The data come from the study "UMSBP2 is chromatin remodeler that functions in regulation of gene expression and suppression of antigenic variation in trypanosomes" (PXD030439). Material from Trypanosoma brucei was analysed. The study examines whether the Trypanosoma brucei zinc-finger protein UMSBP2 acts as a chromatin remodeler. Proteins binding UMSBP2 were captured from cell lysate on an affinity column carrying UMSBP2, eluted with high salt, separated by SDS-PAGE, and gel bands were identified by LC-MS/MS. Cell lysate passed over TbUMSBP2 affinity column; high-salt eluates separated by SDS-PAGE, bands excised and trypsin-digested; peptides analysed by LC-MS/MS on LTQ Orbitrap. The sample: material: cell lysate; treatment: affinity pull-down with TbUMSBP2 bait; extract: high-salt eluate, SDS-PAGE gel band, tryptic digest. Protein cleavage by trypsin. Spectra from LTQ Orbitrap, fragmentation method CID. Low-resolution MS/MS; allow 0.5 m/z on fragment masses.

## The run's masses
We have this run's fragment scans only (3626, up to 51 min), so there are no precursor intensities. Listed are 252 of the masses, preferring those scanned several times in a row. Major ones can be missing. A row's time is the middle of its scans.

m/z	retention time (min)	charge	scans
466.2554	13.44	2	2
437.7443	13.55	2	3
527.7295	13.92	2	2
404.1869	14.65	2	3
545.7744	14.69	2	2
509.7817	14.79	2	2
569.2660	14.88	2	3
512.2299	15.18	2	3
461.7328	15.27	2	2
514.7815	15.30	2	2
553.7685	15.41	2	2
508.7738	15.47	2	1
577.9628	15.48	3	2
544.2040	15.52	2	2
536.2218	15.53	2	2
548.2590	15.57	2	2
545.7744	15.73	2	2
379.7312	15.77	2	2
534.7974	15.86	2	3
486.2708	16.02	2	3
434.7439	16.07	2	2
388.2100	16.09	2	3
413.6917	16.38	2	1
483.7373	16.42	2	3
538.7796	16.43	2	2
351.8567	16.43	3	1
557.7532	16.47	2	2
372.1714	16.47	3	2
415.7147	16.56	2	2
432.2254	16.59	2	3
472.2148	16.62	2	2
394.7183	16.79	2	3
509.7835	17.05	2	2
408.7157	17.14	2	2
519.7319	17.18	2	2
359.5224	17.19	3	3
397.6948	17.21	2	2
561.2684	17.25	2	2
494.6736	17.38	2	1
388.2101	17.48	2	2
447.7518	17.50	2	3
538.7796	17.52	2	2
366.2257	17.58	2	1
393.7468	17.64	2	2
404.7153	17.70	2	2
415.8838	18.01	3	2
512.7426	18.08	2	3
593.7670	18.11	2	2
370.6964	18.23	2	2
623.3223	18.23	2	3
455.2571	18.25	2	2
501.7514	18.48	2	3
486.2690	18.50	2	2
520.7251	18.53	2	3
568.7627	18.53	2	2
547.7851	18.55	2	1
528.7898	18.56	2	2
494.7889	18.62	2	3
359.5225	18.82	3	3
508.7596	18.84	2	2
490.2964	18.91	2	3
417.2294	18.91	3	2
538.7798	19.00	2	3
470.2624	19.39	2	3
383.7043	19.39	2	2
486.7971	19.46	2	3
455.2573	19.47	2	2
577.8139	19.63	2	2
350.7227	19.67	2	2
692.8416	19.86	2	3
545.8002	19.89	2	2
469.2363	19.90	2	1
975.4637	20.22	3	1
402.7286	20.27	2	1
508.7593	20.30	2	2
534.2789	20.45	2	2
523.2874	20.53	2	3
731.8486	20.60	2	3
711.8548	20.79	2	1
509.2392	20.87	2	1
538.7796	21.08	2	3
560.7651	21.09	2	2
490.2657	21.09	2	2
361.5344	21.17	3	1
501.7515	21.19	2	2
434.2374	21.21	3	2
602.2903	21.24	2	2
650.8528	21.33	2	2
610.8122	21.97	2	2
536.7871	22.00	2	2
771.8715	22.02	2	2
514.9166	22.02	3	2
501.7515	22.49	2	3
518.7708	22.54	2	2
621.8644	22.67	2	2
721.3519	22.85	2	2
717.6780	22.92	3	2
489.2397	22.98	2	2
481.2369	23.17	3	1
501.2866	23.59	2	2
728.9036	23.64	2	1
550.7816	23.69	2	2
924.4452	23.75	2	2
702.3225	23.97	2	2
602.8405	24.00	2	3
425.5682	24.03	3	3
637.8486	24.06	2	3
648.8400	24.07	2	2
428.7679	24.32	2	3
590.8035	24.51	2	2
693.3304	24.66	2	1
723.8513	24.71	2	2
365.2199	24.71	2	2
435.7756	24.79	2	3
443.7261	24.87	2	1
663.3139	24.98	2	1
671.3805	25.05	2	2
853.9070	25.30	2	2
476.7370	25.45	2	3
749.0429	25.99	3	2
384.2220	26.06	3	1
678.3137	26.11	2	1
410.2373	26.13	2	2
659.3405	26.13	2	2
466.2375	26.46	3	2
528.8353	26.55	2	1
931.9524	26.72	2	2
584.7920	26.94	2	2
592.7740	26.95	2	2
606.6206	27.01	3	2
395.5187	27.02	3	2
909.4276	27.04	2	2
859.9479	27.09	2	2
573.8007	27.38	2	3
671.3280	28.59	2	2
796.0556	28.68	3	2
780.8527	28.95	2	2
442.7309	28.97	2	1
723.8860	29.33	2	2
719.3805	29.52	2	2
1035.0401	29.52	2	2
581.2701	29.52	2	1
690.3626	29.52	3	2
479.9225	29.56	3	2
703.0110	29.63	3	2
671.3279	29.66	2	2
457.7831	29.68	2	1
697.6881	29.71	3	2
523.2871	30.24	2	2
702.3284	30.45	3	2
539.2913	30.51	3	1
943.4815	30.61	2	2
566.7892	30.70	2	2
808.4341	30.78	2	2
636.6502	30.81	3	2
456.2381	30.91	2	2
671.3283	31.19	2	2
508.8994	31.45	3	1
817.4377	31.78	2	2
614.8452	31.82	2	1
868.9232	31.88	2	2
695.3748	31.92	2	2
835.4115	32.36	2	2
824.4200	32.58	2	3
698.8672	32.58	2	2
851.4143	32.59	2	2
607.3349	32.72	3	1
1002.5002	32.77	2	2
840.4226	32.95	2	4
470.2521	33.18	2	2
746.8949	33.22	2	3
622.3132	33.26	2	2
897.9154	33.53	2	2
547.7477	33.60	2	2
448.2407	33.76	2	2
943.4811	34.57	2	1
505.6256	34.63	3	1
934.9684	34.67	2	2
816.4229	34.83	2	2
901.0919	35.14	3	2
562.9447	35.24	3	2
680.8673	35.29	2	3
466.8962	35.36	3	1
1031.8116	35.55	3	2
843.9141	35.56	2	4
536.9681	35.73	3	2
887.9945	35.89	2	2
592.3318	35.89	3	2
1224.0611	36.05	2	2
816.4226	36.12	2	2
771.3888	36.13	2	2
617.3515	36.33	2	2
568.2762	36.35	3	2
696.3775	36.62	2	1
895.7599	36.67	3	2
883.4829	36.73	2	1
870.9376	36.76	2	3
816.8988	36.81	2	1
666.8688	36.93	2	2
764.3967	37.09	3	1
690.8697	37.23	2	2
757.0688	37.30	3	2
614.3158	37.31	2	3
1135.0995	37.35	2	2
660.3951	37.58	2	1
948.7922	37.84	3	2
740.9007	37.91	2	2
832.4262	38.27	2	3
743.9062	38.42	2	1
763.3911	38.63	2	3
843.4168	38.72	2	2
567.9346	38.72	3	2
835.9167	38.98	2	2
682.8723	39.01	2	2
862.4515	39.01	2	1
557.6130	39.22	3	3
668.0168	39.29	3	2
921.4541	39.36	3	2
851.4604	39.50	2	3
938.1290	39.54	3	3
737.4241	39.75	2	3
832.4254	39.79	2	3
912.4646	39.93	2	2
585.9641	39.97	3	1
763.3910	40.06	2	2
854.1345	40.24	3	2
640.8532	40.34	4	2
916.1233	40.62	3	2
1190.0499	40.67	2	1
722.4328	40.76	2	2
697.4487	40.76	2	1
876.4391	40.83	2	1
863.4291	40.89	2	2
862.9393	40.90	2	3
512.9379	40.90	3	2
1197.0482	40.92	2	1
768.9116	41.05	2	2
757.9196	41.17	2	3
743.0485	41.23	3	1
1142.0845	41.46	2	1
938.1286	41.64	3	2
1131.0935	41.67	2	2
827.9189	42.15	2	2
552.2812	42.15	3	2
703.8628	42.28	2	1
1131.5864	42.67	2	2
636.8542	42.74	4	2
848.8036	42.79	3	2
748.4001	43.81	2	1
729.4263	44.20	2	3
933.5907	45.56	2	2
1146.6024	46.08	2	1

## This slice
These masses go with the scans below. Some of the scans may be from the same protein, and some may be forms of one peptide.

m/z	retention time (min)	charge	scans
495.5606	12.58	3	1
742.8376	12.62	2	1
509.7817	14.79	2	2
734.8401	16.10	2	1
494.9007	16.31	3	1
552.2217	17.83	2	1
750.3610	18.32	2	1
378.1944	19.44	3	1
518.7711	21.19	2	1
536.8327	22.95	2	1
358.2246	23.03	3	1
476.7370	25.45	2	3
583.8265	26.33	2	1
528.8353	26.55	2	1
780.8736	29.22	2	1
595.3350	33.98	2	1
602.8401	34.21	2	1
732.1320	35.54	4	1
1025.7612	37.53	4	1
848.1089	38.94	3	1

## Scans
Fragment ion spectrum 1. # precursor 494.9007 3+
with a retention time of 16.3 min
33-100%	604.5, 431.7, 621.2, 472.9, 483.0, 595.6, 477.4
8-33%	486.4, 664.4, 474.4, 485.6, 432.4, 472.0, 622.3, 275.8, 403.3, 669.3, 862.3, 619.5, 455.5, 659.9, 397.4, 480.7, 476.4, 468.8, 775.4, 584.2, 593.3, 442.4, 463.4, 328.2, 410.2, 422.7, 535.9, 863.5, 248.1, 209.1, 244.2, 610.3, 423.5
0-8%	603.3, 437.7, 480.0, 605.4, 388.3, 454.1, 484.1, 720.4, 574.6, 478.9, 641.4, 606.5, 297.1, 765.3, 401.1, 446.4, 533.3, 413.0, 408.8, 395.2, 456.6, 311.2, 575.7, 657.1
Annotated peaks: y11(2+) (604.5), y8(2+) (431.7), b5 (621.2), y6 (664.4), b5 iso1 (622.3), b2 (275.8), y11(3+) (403.3), y8 (862.3), b11(2+) (619.5), b12-H2O(2+) (659.9), b10(2+) (584.2), b7(2+) (410.2), y10(2+) (535.9), a2 (248.1), b11-H2O(2+) (610.3), y7 (765.3), y5 (533.3), b3 (413.0), b5(2+) (311.2)
Proposed peptide: TC(pam)HAHPTMSEAVK - leaning

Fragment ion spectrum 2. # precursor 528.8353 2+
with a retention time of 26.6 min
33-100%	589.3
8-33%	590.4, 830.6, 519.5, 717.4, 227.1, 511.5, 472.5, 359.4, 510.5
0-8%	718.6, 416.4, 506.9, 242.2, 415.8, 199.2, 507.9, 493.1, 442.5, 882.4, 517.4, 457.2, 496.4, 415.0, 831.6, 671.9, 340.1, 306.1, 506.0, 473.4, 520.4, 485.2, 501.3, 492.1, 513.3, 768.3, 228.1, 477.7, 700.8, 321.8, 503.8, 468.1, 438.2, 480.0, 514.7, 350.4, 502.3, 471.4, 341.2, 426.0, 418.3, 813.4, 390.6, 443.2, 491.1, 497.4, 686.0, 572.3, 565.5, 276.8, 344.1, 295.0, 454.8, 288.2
Annotated peaks: y5 (589.3), y5 iso1 (590.4), y7 (830.6), p-H2O(2+) (519.5), y6 (717.4), b2 (227.1), y8(2+) (472.5), y6(2+) (359.4), y7(2+) (415.8), a2 (199.2), b8 (882.4), y7 iso1 (831.6), b3 (340.1), y2 (306.1), y4 (492.1)
Proposed peptide: LLLKPSVMR - confident

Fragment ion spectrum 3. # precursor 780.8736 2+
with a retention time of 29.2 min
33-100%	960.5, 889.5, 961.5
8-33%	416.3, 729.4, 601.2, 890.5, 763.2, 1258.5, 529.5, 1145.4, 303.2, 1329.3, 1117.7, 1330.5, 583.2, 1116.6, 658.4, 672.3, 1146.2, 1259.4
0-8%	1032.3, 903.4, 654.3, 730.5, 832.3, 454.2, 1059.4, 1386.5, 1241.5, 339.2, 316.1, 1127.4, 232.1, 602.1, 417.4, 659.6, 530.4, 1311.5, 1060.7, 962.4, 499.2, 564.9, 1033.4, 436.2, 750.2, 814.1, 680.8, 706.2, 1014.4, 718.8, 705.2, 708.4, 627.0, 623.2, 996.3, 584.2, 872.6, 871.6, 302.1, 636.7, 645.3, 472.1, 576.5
Annotated peaks: y9 (960.5), y8 (889.5), y9 iso1 (961.5), y4 (416.3), y7 (729.4), b6 (601.2), y8 iso1 (890.5), b12 (1258.5), y5 (529.5), b11 (1145.4), y3 (303.2), b6-H2O (583.2), y11 (1116.6), y6 (658.4), b7 (672.3), b11 iso1 (1146.2), b12 iso1 (1259.4), b10 (1032.3), b9 (903.4), b7-H2O (654.3), y7 iso1 (730.5), b8 (832.3), y10 (1059.4), b14 (1386.5), b3 (316.1), b11-H2O (1127.4), y2 (232.1), b6 iso1 (602.1), y4 iso1 (417.4), y6 iso1 (659.6), b13-H2O (1311.5), b10 iso1 (1033.4), y13(2+) (680.8), b10-H2O (1014.4), b6-H2O iso1 (584.2)
Proposed peptide: AEDEGVAC(cam)AEILAGR - confident

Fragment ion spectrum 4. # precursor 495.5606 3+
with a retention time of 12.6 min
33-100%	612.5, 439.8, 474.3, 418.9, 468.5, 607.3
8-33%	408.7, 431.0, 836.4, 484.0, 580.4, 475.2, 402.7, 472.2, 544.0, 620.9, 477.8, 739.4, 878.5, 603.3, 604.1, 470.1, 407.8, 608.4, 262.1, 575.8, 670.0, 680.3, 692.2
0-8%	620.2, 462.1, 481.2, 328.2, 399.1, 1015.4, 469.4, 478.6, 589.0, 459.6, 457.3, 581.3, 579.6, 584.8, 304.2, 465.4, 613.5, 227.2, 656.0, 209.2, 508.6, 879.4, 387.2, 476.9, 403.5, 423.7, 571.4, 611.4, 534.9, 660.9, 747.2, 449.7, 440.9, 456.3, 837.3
Annotated peaks: y11(2+) (612.5), y8(2+) (439.8), b5 (607.3), y11(3+) (408.7), y10(2+) (544.0), y8 (878.5), y11-H2O(2+) (603.3), b4 (470.1), b5 iso1 (608.4), b2 (262.1), b10-H2O(2+) (575.8), b12(2+) (670.0), y6 (680.3), y12(2+) (692.2), b11(2+) (620.2), b3 (399.1), y9 (1015.4), b10(2+) (584.8), b5(2+) (304.2), y8 iso1 (879.4), b8(2+) (476.9)
Proposed peptide: TC(cam)HAHPTM(ox)SEAVK - confident

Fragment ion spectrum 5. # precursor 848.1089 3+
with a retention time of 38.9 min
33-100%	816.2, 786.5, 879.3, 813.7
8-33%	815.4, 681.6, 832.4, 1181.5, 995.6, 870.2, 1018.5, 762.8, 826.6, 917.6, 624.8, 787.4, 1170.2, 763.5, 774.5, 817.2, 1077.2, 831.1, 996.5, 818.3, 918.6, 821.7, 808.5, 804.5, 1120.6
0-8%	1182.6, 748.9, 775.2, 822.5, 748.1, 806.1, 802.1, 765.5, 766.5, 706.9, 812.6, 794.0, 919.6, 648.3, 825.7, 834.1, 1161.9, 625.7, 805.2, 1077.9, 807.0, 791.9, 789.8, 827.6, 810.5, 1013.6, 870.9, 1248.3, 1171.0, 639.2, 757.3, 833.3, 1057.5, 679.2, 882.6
Annotated peaks: y23(3+) (816.2), y8 (786.5), b16(2+) (879.3), b15(2+) (813.7), b13(2+) (681.6), b9 (995.6), b16-H2O(2+) (870.2), y10 (1018.5), y9 (917.6), b12(2+) (624.8), y8 iso1 (787.4), b22(2+) (1170.2), y15(2+) (774.5), y16(2+) (831.1), b9 iso1 (996.5), y9 iso1 (918.6), b15-H2O(2+) (804.5), b21(2+) (1120.6), b8 (882.6)
Proposed peptide: PGHVNYDVIPGVIYTMPEVASVGK - fairly confident

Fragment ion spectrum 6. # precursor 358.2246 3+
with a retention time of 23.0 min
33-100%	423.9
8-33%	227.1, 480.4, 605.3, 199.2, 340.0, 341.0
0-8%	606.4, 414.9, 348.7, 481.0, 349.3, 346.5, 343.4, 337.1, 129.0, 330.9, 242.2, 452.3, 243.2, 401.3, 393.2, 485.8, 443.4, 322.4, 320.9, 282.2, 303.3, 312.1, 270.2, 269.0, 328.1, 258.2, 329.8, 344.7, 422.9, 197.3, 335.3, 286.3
Compared with scan 2, the neutral mass is about 16.00 Da heavier. Shared peaks include that scan's b2 and b3. Shifted by that mass, divided by the ion's charge: scan 2's y5 to 605.3, y7(2+) to 423.9, y8(2+) to 480.4.
Annotated peaks: y7(2+) (423.9), b2 (227.1), y8(2+) (480.4), y5 (605.3), a2 (199.2), b3 (340.0), y5 iso1 (606.4), y7-H2O(2+) (414.9)
Proposed peptide: LLLKPSVM(ox)R - fairly confident

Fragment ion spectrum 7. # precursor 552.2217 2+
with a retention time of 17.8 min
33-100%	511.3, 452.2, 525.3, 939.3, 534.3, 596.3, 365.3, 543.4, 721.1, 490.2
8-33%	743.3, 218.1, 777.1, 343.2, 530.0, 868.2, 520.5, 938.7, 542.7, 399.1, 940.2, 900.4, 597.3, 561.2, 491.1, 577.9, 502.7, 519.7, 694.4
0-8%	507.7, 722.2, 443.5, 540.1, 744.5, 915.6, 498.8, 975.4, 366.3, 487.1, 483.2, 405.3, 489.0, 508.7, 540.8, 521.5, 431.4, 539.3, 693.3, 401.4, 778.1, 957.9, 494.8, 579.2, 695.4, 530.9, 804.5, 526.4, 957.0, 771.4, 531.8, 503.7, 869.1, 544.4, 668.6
Annotated peaks: y7(2+) (452.2), y4 (525.3), b8-H2O (939.3), y5 (596.3), y3 (365.3), p-H2O(2+) (543.4), b4-H2O (490.2), y6 (743.3), y2 (218.1), b3-H2O (343.2), b8-H2O iso1 (940.2), y5 iso1 (597.3), b5-H2O (561.2), b4-H2O iso1 (491.1), y6 iso1 (744.5), y3 iso1 (366.3), b5 (579.2), y4 iso1 (526.4)
Proposed peptide: EAC(cam)M(ox)AC(cam)FAK - confident

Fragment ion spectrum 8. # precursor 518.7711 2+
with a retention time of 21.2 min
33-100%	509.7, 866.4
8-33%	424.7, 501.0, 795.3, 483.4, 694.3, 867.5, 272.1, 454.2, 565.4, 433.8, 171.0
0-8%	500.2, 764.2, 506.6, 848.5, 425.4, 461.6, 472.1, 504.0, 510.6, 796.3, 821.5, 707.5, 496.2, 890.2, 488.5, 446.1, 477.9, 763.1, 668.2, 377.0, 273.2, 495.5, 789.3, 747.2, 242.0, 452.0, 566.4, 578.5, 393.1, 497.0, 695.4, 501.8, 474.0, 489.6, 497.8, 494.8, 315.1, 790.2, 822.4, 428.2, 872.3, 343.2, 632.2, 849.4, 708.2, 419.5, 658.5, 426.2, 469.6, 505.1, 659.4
Annotated peaks: p-H2O(2+) (509.7), y8 (866.4), y8-H2O(2+) (424.7), y7 (795.3), y9(2+) (483.4), y6 (694.3), y8 iso1 (867.5), b5-H2O (454.2), y5 (565.4), y8(2+) (433.8), b2 (171.0), y7 iso1 (796.3), y5 iso1 (566.4), y3 (393.1), y6 iso1 (695.4), a4 (315.1), b9-H2O (872.3), b4 (343.2)
Proposed peptide: AVATEDGFVK - confident

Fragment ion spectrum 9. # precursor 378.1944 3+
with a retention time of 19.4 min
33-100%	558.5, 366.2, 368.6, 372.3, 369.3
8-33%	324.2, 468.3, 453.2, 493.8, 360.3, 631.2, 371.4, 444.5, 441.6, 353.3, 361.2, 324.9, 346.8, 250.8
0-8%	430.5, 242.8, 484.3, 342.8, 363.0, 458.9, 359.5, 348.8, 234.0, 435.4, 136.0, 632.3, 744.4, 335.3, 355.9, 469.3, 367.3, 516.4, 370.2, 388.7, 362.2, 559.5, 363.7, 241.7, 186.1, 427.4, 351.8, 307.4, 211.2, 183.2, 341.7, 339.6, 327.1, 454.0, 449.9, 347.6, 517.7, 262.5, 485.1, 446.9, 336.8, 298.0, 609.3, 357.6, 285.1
Annotated peaks: p-H2O(3+) (372.3), y5(2+) (324.2), b4-H2O (468.3), y7(2+) (453.2), b8(2+) or y8-H2O(2+) (493.8), b5-H2O (631.2), y3 (371.4), y7-H2O(2+) (444.5), b7-H2O(2+) or b7-NH3(2+) (441.6), y3-H2O (353.3), y4 (484.3), b5-H2O iso1 (632.3), b4-H2O iso1 (469.3), y6(2+) (388.7), y4 iso1 (485.1)
Proposed peptide: QVEEYLHSK - confident

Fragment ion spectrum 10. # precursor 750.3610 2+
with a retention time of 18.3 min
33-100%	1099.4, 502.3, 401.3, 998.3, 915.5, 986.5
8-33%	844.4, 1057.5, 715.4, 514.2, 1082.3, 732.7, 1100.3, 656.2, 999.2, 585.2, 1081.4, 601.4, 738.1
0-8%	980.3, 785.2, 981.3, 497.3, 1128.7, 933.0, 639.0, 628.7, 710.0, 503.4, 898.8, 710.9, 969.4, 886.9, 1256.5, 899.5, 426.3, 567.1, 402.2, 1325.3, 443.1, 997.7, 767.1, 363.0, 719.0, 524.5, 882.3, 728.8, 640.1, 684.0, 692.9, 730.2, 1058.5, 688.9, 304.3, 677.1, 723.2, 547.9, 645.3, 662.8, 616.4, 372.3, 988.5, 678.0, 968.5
Annotated peaks: b11 (1099.4), y4 (502.3), y3 (401.3), b10 (998.3), y8 (915.5), y9 (986.5), y7 (844.4), y10 (1057.5), y6 (715.4), b5 (514.2), b11 iso1 (1100.3), b7 (656.2), b10 iso1 (999.2), b6 (585.2), b11-H2O (1081.4), y5 (601.4), b8 (785.2), b5-NH3 (497.3), y11 (1128.7), y4 iso1 (503.4), y9-NH3 (969.4), b9 (899.5), b4-NH3 (426.3), y3 iso1 (402.2), b4 (443.1), b9-NH3 (882.3), y13(2+) (692.9), y10 iso1 (1058.5), b3 (372.3), y9-H2O (968.5)
Proposed peptide: DQQAAAAENVTPER - confident

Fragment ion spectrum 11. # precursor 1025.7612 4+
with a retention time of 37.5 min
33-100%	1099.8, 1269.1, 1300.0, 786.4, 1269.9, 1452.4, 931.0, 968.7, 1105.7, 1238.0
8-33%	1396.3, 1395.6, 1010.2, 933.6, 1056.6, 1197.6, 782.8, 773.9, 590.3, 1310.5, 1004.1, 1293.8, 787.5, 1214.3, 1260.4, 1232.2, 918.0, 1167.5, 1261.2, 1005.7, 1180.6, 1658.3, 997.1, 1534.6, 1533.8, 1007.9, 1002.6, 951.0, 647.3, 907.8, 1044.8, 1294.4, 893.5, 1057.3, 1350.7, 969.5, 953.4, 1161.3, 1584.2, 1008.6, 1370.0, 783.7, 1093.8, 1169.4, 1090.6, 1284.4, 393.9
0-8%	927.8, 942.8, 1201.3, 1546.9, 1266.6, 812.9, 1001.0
Annotated peaks: b24(2+) (1269.1), b37(3+) (1300.0), y8 (786.4), b28(2+) (1452.4), b27(3+) (931.0), b28(3+) (968.7), b21(2+) (1105.7), b35(3+) (1238.0), b27(2+) (1395.6), y9 (933.6), b30(3+) (1056.6), y11 (1197.6), y12 (1310.5), y8 iso1 (787.5), y33(3+) (1167.5), y11-NH3 (1180.6), y29(2+) (1534.6), b29(2+) (1533.8), b30(2+) (1584.2), y31(3+) (1090.6), y8(2+) (393.9), y15-NH3 (1546.9), b36(3+) (1266.6)
Proposed peptide: AEDEGVAC(cam)AEILAGRPGHVNYDVIPGVIYTM(ox)PEVASVGK - fairly confident

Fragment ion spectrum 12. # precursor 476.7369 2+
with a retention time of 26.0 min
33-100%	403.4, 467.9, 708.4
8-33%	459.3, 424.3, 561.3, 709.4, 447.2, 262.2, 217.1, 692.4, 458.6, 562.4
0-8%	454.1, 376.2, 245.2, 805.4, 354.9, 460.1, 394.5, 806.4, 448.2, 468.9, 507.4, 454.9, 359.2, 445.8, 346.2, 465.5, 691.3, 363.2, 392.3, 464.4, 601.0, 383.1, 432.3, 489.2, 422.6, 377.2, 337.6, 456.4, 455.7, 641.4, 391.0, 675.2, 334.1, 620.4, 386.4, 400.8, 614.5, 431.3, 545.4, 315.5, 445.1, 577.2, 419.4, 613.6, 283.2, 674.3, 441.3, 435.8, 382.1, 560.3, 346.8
Annotated peaks: y7(2+) (403.4), p-H2O(2+) (467.9), y6 (708.4), y5 (561.3), y6 iso1 (709.4), y4 (447.2), y2 (262.2), a2 (217.1), y3 (376.2), y7 (805.4), y6(2+) (354.9), y4 iso1 (448.2), y3-NH3 (359.2), b3 (392.3), y3 iso1 (377.2)
Proposed peptide: FPFNANSR - confident

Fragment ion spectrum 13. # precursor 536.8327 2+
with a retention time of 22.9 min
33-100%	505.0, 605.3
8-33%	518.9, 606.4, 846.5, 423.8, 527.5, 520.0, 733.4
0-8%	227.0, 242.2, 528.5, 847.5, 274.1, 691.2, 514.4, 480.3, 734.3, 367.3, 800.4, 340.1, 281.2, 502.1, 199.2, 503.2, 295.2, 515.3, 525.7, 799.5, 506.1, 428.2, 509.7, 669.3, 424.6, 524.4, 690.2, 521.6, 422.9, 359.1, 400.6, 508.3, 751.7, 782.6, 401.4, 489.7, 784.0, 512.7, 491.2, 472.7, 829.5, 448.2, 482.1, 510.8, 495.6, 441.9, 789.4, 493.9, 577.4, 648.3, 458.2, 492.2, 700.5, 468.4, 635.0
Same neutral mass as scan 6, in a different charge state and at about the same time. The peaks in common include scan 6's b3, y5, y7(2+) and y8(2+).
Annotated peaks: y5 (605.3), y5 iso1 (606.4), y7 (846.5), y7(2+) (423.8), y6 (733.4), y7 iso1 (847.5), y8(2+) (480.3), y6 iso1 (734.3), b3 (340.1), a2 (199.2)
Proposed peptide: LLLKPSVM(ox)R - confident

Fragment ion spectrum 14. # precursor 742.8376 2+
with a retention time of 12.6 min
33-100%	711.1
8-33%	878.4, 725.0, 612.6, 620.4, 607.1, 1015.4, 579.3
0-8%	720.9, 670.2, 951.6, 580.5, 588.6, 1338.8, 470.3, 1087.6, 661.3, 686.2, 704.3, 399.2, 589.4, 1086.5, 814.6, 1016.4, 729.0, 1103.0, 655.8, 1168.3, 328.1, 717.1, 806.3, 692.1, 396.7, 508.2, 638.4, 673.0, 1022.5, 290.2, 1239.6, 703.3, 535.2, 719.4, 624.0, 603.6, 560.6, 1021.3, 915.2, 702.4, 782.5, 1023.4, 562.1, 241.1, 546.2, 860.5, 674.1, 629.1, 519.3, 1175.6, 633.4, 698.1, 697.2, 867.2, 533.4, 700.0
Same neutral mass as scan 4, at another charge and at about the same time. The peaks in common include scan 4's b3, b4, b5, b11(2+), y8, y9 and y11(2+).
Annotated peaks: y8 (878.4), y11(2+) (612.6), b11(2+) (620.4), b5 (607.1), y9 (1015.4), a5 (579.3), b12 (1338.8), b4 (470.3), b6-H2O (686.2), b6 (704.3), b3 (399.2), b5-H2O (589.4), y10 (1086.5), y9 iso1 (1016.4), b10 (1168.3), y9(2+) (508.2), b11 (1239.6)
Proposed peptide: TC(cam)HAHPTM(ox)SEAVK - confident

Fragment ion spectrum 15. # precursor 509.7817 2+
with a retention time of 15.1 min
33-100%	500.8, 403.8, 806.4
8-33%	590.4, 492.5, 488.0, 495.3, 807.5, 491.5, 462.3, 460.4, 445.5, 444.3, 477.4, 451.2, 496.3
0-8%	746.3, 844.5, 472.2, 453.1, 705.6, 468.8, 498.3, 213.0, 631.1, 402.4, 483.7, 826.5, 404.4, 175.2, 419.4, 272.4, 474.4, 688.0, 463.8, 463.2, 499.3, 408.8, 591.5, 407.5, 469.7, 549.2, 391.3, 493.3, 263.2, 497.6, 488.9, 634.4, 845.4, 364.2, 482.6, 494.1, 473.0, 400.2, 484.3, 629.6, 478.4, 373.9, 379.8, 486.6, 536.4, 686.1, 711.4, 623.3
Annotated peaks: p-H2O(2+) (500.8), y7(2+) (403.8), y7 (806.4), y5 (590.4), y7 iso1 (807.5), y4 (462.3), y8(2+) (460.4), y4-H2O (444.3), b8 (844.5), b8-H2O (826.5), y1 (175.2), y4 iso1 (463.2), y5 iso1 (591.5), y3 (391.3), b8 iso1 (845.4), b7-H2O (711.4)
Proposed peptide: VLTDKATDR - confident

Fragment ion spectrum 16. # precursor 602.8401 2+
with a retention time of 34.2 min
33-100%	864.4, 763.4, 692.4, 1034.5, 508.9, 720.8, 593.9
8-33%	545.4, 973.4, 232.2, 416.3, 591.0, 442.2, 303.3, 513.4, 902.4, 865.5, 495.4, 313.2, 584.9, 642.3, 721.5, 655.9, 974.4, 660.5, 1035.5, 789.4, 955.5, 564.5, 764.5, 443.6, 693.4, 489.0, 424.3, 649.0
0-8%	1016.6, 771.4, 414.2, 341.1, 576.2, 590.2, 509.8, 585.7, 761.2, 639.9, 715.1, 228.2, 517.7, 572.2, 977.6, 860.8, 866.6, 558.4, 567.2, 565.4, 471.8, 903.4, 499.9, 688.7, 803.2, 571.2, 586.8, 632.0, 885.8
Annotated peaks: y8 (864.4), y7 (763.4), y6 (692.4), y10 (1034.5), y10-H2O(2+) (508.9), p-H2O(2+) (593.9), y5 (545.4), b10 (973.4), y2 (232.2), y4 (416.3), b5 (442.2), y3 (303.3), b6 (513.4), b9 (902.4), y8 iso1 (865.5), b6-H2O (495.4), a4 (313.2), b7-H2O (642.3), b10 iso1 (974.4), b7 (660.5), y10 iso1 (1035.5), b8 (789.4), b10-H2O (955.5), y7 iso1 (764.5), y6 iso1 (693.4), b5-H2O (424.3), y10-H2O (1016.6), b8-H2O (771.4), a5 (414.2), b4 (341.1), b3 (228.2), y9 (977.6), b9 iso1 (903.4)
Proposed peptide: AVGLTAFELAGR - confident

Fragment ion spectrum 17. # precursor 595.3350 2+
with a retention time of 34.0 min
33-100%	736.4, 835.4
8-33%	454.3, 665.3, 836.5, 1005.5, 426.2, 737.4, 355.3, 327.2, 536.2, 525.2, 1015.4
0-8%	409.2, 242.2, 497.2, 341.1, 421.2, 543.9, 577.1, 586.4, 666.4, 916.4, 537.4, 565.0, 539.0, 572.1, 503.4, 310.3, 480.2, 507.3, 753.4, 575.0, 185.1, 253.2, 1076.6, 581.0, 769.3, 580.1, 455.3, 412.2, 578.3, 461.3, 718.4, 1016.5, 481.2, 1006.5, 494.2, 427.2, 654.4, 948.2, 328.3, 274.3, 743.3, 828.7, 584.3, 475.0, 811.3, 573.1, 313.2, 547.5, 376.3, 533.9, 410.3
Annotated peaks: y6 (736.4), y7 (835.4), b5 (454.3), y5 (665.3), y7 iso1 (836.5), y9 (1005.5), a5 (426.2), y6 iso1 (737.4), b4 (355.3), a4 (327.2), y4 (536.2), b6 (525.2), b10 (1015.4), b3 (242.2), y3 (421.2), p-H2O(2+) (586.4), y5 iso1 (666.4), b9 (916.4), y10(2+) (539.0), y9(2+) (503.4), b6-H2O (507.3), b2 (185.1), y10 (1076.6), b8 (769.3), b5 iso1 (455.3), b10 iso1 (1016.5), y9 iso1 (1006.5)
Proposed peptide: LAGLVAEDFVR - confident

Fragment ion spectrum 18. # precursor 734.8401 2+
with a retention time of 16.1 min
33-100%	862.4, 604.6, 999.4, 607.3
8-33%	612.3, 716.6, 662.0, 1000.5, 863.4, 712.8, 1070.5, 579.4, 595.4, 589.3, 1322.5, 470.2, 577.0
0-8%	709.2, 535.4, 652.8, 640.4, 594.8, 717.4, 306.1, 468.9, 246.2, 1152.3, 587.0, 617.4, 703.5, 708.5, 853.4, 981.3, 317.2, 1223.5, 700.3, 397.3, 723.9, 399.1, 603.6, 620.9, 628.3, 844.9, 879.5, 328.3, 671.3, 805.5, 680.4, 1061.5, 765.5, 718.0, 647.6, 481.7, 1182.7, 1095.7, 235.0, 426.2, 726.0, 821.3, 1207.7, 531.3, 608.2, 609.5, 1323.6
Compared with scan 4, this peptide measures about 15.99 Da lighter. Recurring here: that scan's b3, b4 and b5. Shifted by that mass, divided by the ion's charge: that scan's b10(2+) to 577.0, b11(2+) to 612.3, b12(2+) to 662.0, y8 to 862.4, y9 to 999.4.
Annotated peaks: y8 (862.4), y11(2+) (604.6), y9 (999.4), b5 (607.3), b11(2+) (612.3), b12(2+) (662.0), y9 iso1 (1000.5), y8 iso1 (863.4), y10 (1070.5), y11-H2O(2+) (595.4), b5-H2O (589.3), b12 (1322.5), b4 (470.2), b10(2+) (577.0), y2 (246.2), b10 (1152.3), y3 (317.2), b11 (1223.5), b3 (399.1), y11 (1207.7), b5 iso1 (608.2), b12 iso1 (1323.6)
Proposed peptide: TC(cam)HAHPTMSEAVK - confident

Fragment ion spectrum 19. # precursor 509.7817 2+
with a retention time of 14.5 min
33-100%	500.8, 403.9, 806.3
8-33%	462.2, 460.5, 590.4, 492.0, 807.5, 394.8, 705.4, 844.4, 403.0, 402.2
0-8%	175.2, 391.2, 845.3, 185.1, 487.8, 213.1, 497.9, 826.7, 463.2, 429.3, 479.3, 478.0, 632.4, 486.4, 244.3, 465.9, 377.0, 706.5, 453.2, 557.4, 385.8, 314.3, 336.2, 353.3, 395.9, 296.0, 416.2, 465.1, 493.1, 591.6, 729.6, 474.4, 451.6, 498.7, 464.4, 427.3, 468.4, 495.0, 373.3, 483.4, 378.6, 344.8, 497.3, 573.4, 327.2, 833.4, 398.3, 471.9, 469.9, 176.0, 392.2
Same precursor as scan 15. Recurring here: that scan's b8, y1, y3, y4, y5, y7, y7(2+) and y8(2+).
Annotated peaks: p-H2O(2+) (500.8), y7(2+) (403.9), y7 (806.3), y4 (462.2), y8(2+) (460.5), y5 (590.4), y7 iso1 (807.5), y7-H2O(2+) (394.8), y6 (705.4), b8 (844.4), y1 (175.2), y3 (391.2), b8 iso1 (845.3), a2 (185.1), b2 (213.1), y4 iso1 (463.2), b4 (429.3), y6 iso1 (706.5), b5 (557.4), b3 (314.3), y3 iso1 (392.2)
Proposed peptide: VLTDKATDR - confident

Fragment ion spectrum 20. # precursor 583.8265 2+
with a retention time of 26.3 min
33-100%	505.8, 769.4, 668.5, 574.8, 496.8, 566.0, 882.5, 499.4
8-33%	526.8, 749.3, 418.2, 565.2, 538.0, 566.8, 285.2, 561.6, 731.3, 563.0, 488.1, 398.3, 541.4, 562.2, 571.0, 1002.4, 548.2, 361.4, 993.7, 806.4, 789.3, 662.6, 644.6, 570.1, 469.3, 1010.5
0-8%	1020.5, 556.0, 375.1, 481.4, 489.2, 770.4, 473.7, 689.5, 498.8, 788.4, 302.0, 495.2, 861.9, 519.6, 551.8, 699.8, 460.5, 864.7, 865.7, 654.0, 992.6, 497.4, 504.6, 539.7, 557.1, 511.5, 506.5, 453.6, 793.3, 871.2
Annotated peaks: y9(2+) (505.8), y7 (769.4), y6 (668.5), p-H2O(2+) (574.8), y8 (882.5), b5 (499.4), b7 (749.3), y4 (418.2), b3 (285.2), b7-H2O (731.3), b4 (398.3), b10-H2O (1002.4), y3 (361.4), b8 (806.4), b8-NH3 (789.3), b6 (662.6), y9 (1010.5), b10 (1020.5), b5-H2O (481.4), y7 iso1 (770.4), b8-H2O (788.4)
Proposed peptide: GVQLTYSGTIK - confident

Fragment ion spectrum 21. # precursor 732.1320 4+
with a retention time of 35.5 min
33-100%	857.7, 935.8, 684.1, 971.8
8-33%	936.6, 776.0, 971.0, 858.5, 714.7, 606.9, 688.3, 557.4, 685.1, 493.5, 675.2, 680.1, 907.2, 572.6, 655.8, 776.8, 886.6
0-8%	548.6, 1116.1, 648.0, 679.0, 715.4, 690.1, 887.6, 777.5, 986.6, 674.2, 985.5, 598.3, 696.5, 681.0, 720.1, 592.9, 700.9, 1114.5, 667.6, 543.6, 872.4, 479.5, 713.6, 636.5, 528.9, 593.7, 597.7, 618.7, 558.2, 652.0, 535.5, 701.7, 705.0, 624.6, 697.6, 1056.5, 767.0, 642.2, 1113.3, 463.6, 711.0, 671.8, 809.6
Annotated peaks: y16(2+) (857.7), y18(2+) (935.8), y13(2+) (684.1), y15(2+) (776.0), y19(2+) (971.0), b12(2+) (606.9), b13(2+) (688.3), b11(2+) (557.4), b9(2+) (493.5), y17(2+) or b18-H2O(2+) (907.2), b23(3+) (776.8), b8 (886.6), b9 (985.5), y6 (696.5), b10 (1056.5)
Proposed peptide: IGSHFETNVAGVYAIGDVVDKGPMLAHK - fairly confident

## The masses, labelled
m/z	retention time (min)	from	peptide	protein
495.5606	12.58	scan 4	TC(cam)HAHPTM(ox)SEAVK	Dihydrolipoyl dehydrogenase (Q04933)
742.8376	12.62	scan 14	TC(cam)HAHPTM(ox)SEAVK	Dihydrolipoyl dehydrogenase (Q04933)
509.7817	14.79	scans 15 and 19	VLTDKATDR	Dihydrolipoyl dehydrogenase (Q04933)
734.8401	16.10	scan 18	TC(cam)HAHPTMSEAVK	Dihydrolipoyl dehydrogenase (Q04933)
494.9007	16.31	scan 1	TC(pam)HAHPTMSEAVK (uncertain)	Dihydrolipoyl dehydrogenase (Q04933), if the peptide is right
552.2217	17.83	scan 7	EAC(cam)M(ox)AC(cam)FAK	Dihydrolipoyl dehydrogenase (Q04933)
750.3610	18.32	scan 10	DQQAAAAENVTPER	Tb07.22O10.680
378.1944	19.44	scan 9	QVEEYLHSK	Tb07.22O10.680
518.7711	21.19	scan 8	AVATEDGFVK	Dihydrolipoyl dehydrogenase (Q04933)
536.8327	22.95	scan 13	LLLKPSVM(ox)R	Tb07.22O10.680
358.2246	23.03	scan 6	LLLKPSVM(ox)R	Tb07.22O10.680
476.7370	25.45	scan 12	FPFNANSR	Dihydrolipoyl dehydrogenase (Q04933)
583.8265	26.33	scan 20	GVQLTYSGTIK	Tb07.22O10.680
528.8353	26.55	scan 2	LLLKPSVMR	Tb07.22O10.680
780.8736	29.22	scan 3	AEDEGVAC(cam)AEILAGR	Dihydrolipoyl dehydrogenase (Q04933)
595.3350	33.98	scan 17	LAGLVAEDFVR	Tb07.22O10.680
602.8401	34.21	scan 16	AVGLTAFELAGR	Tb07.22O10.680
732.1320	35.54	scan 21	IGSHFETNVAGVYAIGDVVDKGPMLAHK	Dihydrolipoyl dehydrogenase (Q04933)
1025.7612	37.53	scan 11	AEDEGVAC(cam)AEILAGRPGHVNYDVIPGVIYTM(ox)PEVASVGK	Dihydrolipoyl dehydrogenase (Q04933)
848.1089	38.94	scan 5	PGHVNYDVIPGVIYTMPEVASVGK	Dihydrolipoyl dehydrogenase (Q04933)

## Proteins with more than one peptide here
- Scans 2, 6, 9, 10, 13, 16, 17 and 20: 6 peptides of RESC1/2 CYTH-like domain-containing protein (Tb07.22O10.680, Q57XL7). These scans cover residues 35-48, 89-97, 230-238, 289-299 and 443-465 of its 473 residues.
- Scans 3, 4, 5, 7, 8, 11, 12, 14, 15, 18, 19 and 21: 9 peptides of Dihydrolipoyl dehydrogenase (Q04933). These scans cover residues 309-375, 392-399, 402-420 and 454-475 of its 479 residues. Scan 1 may belong here too.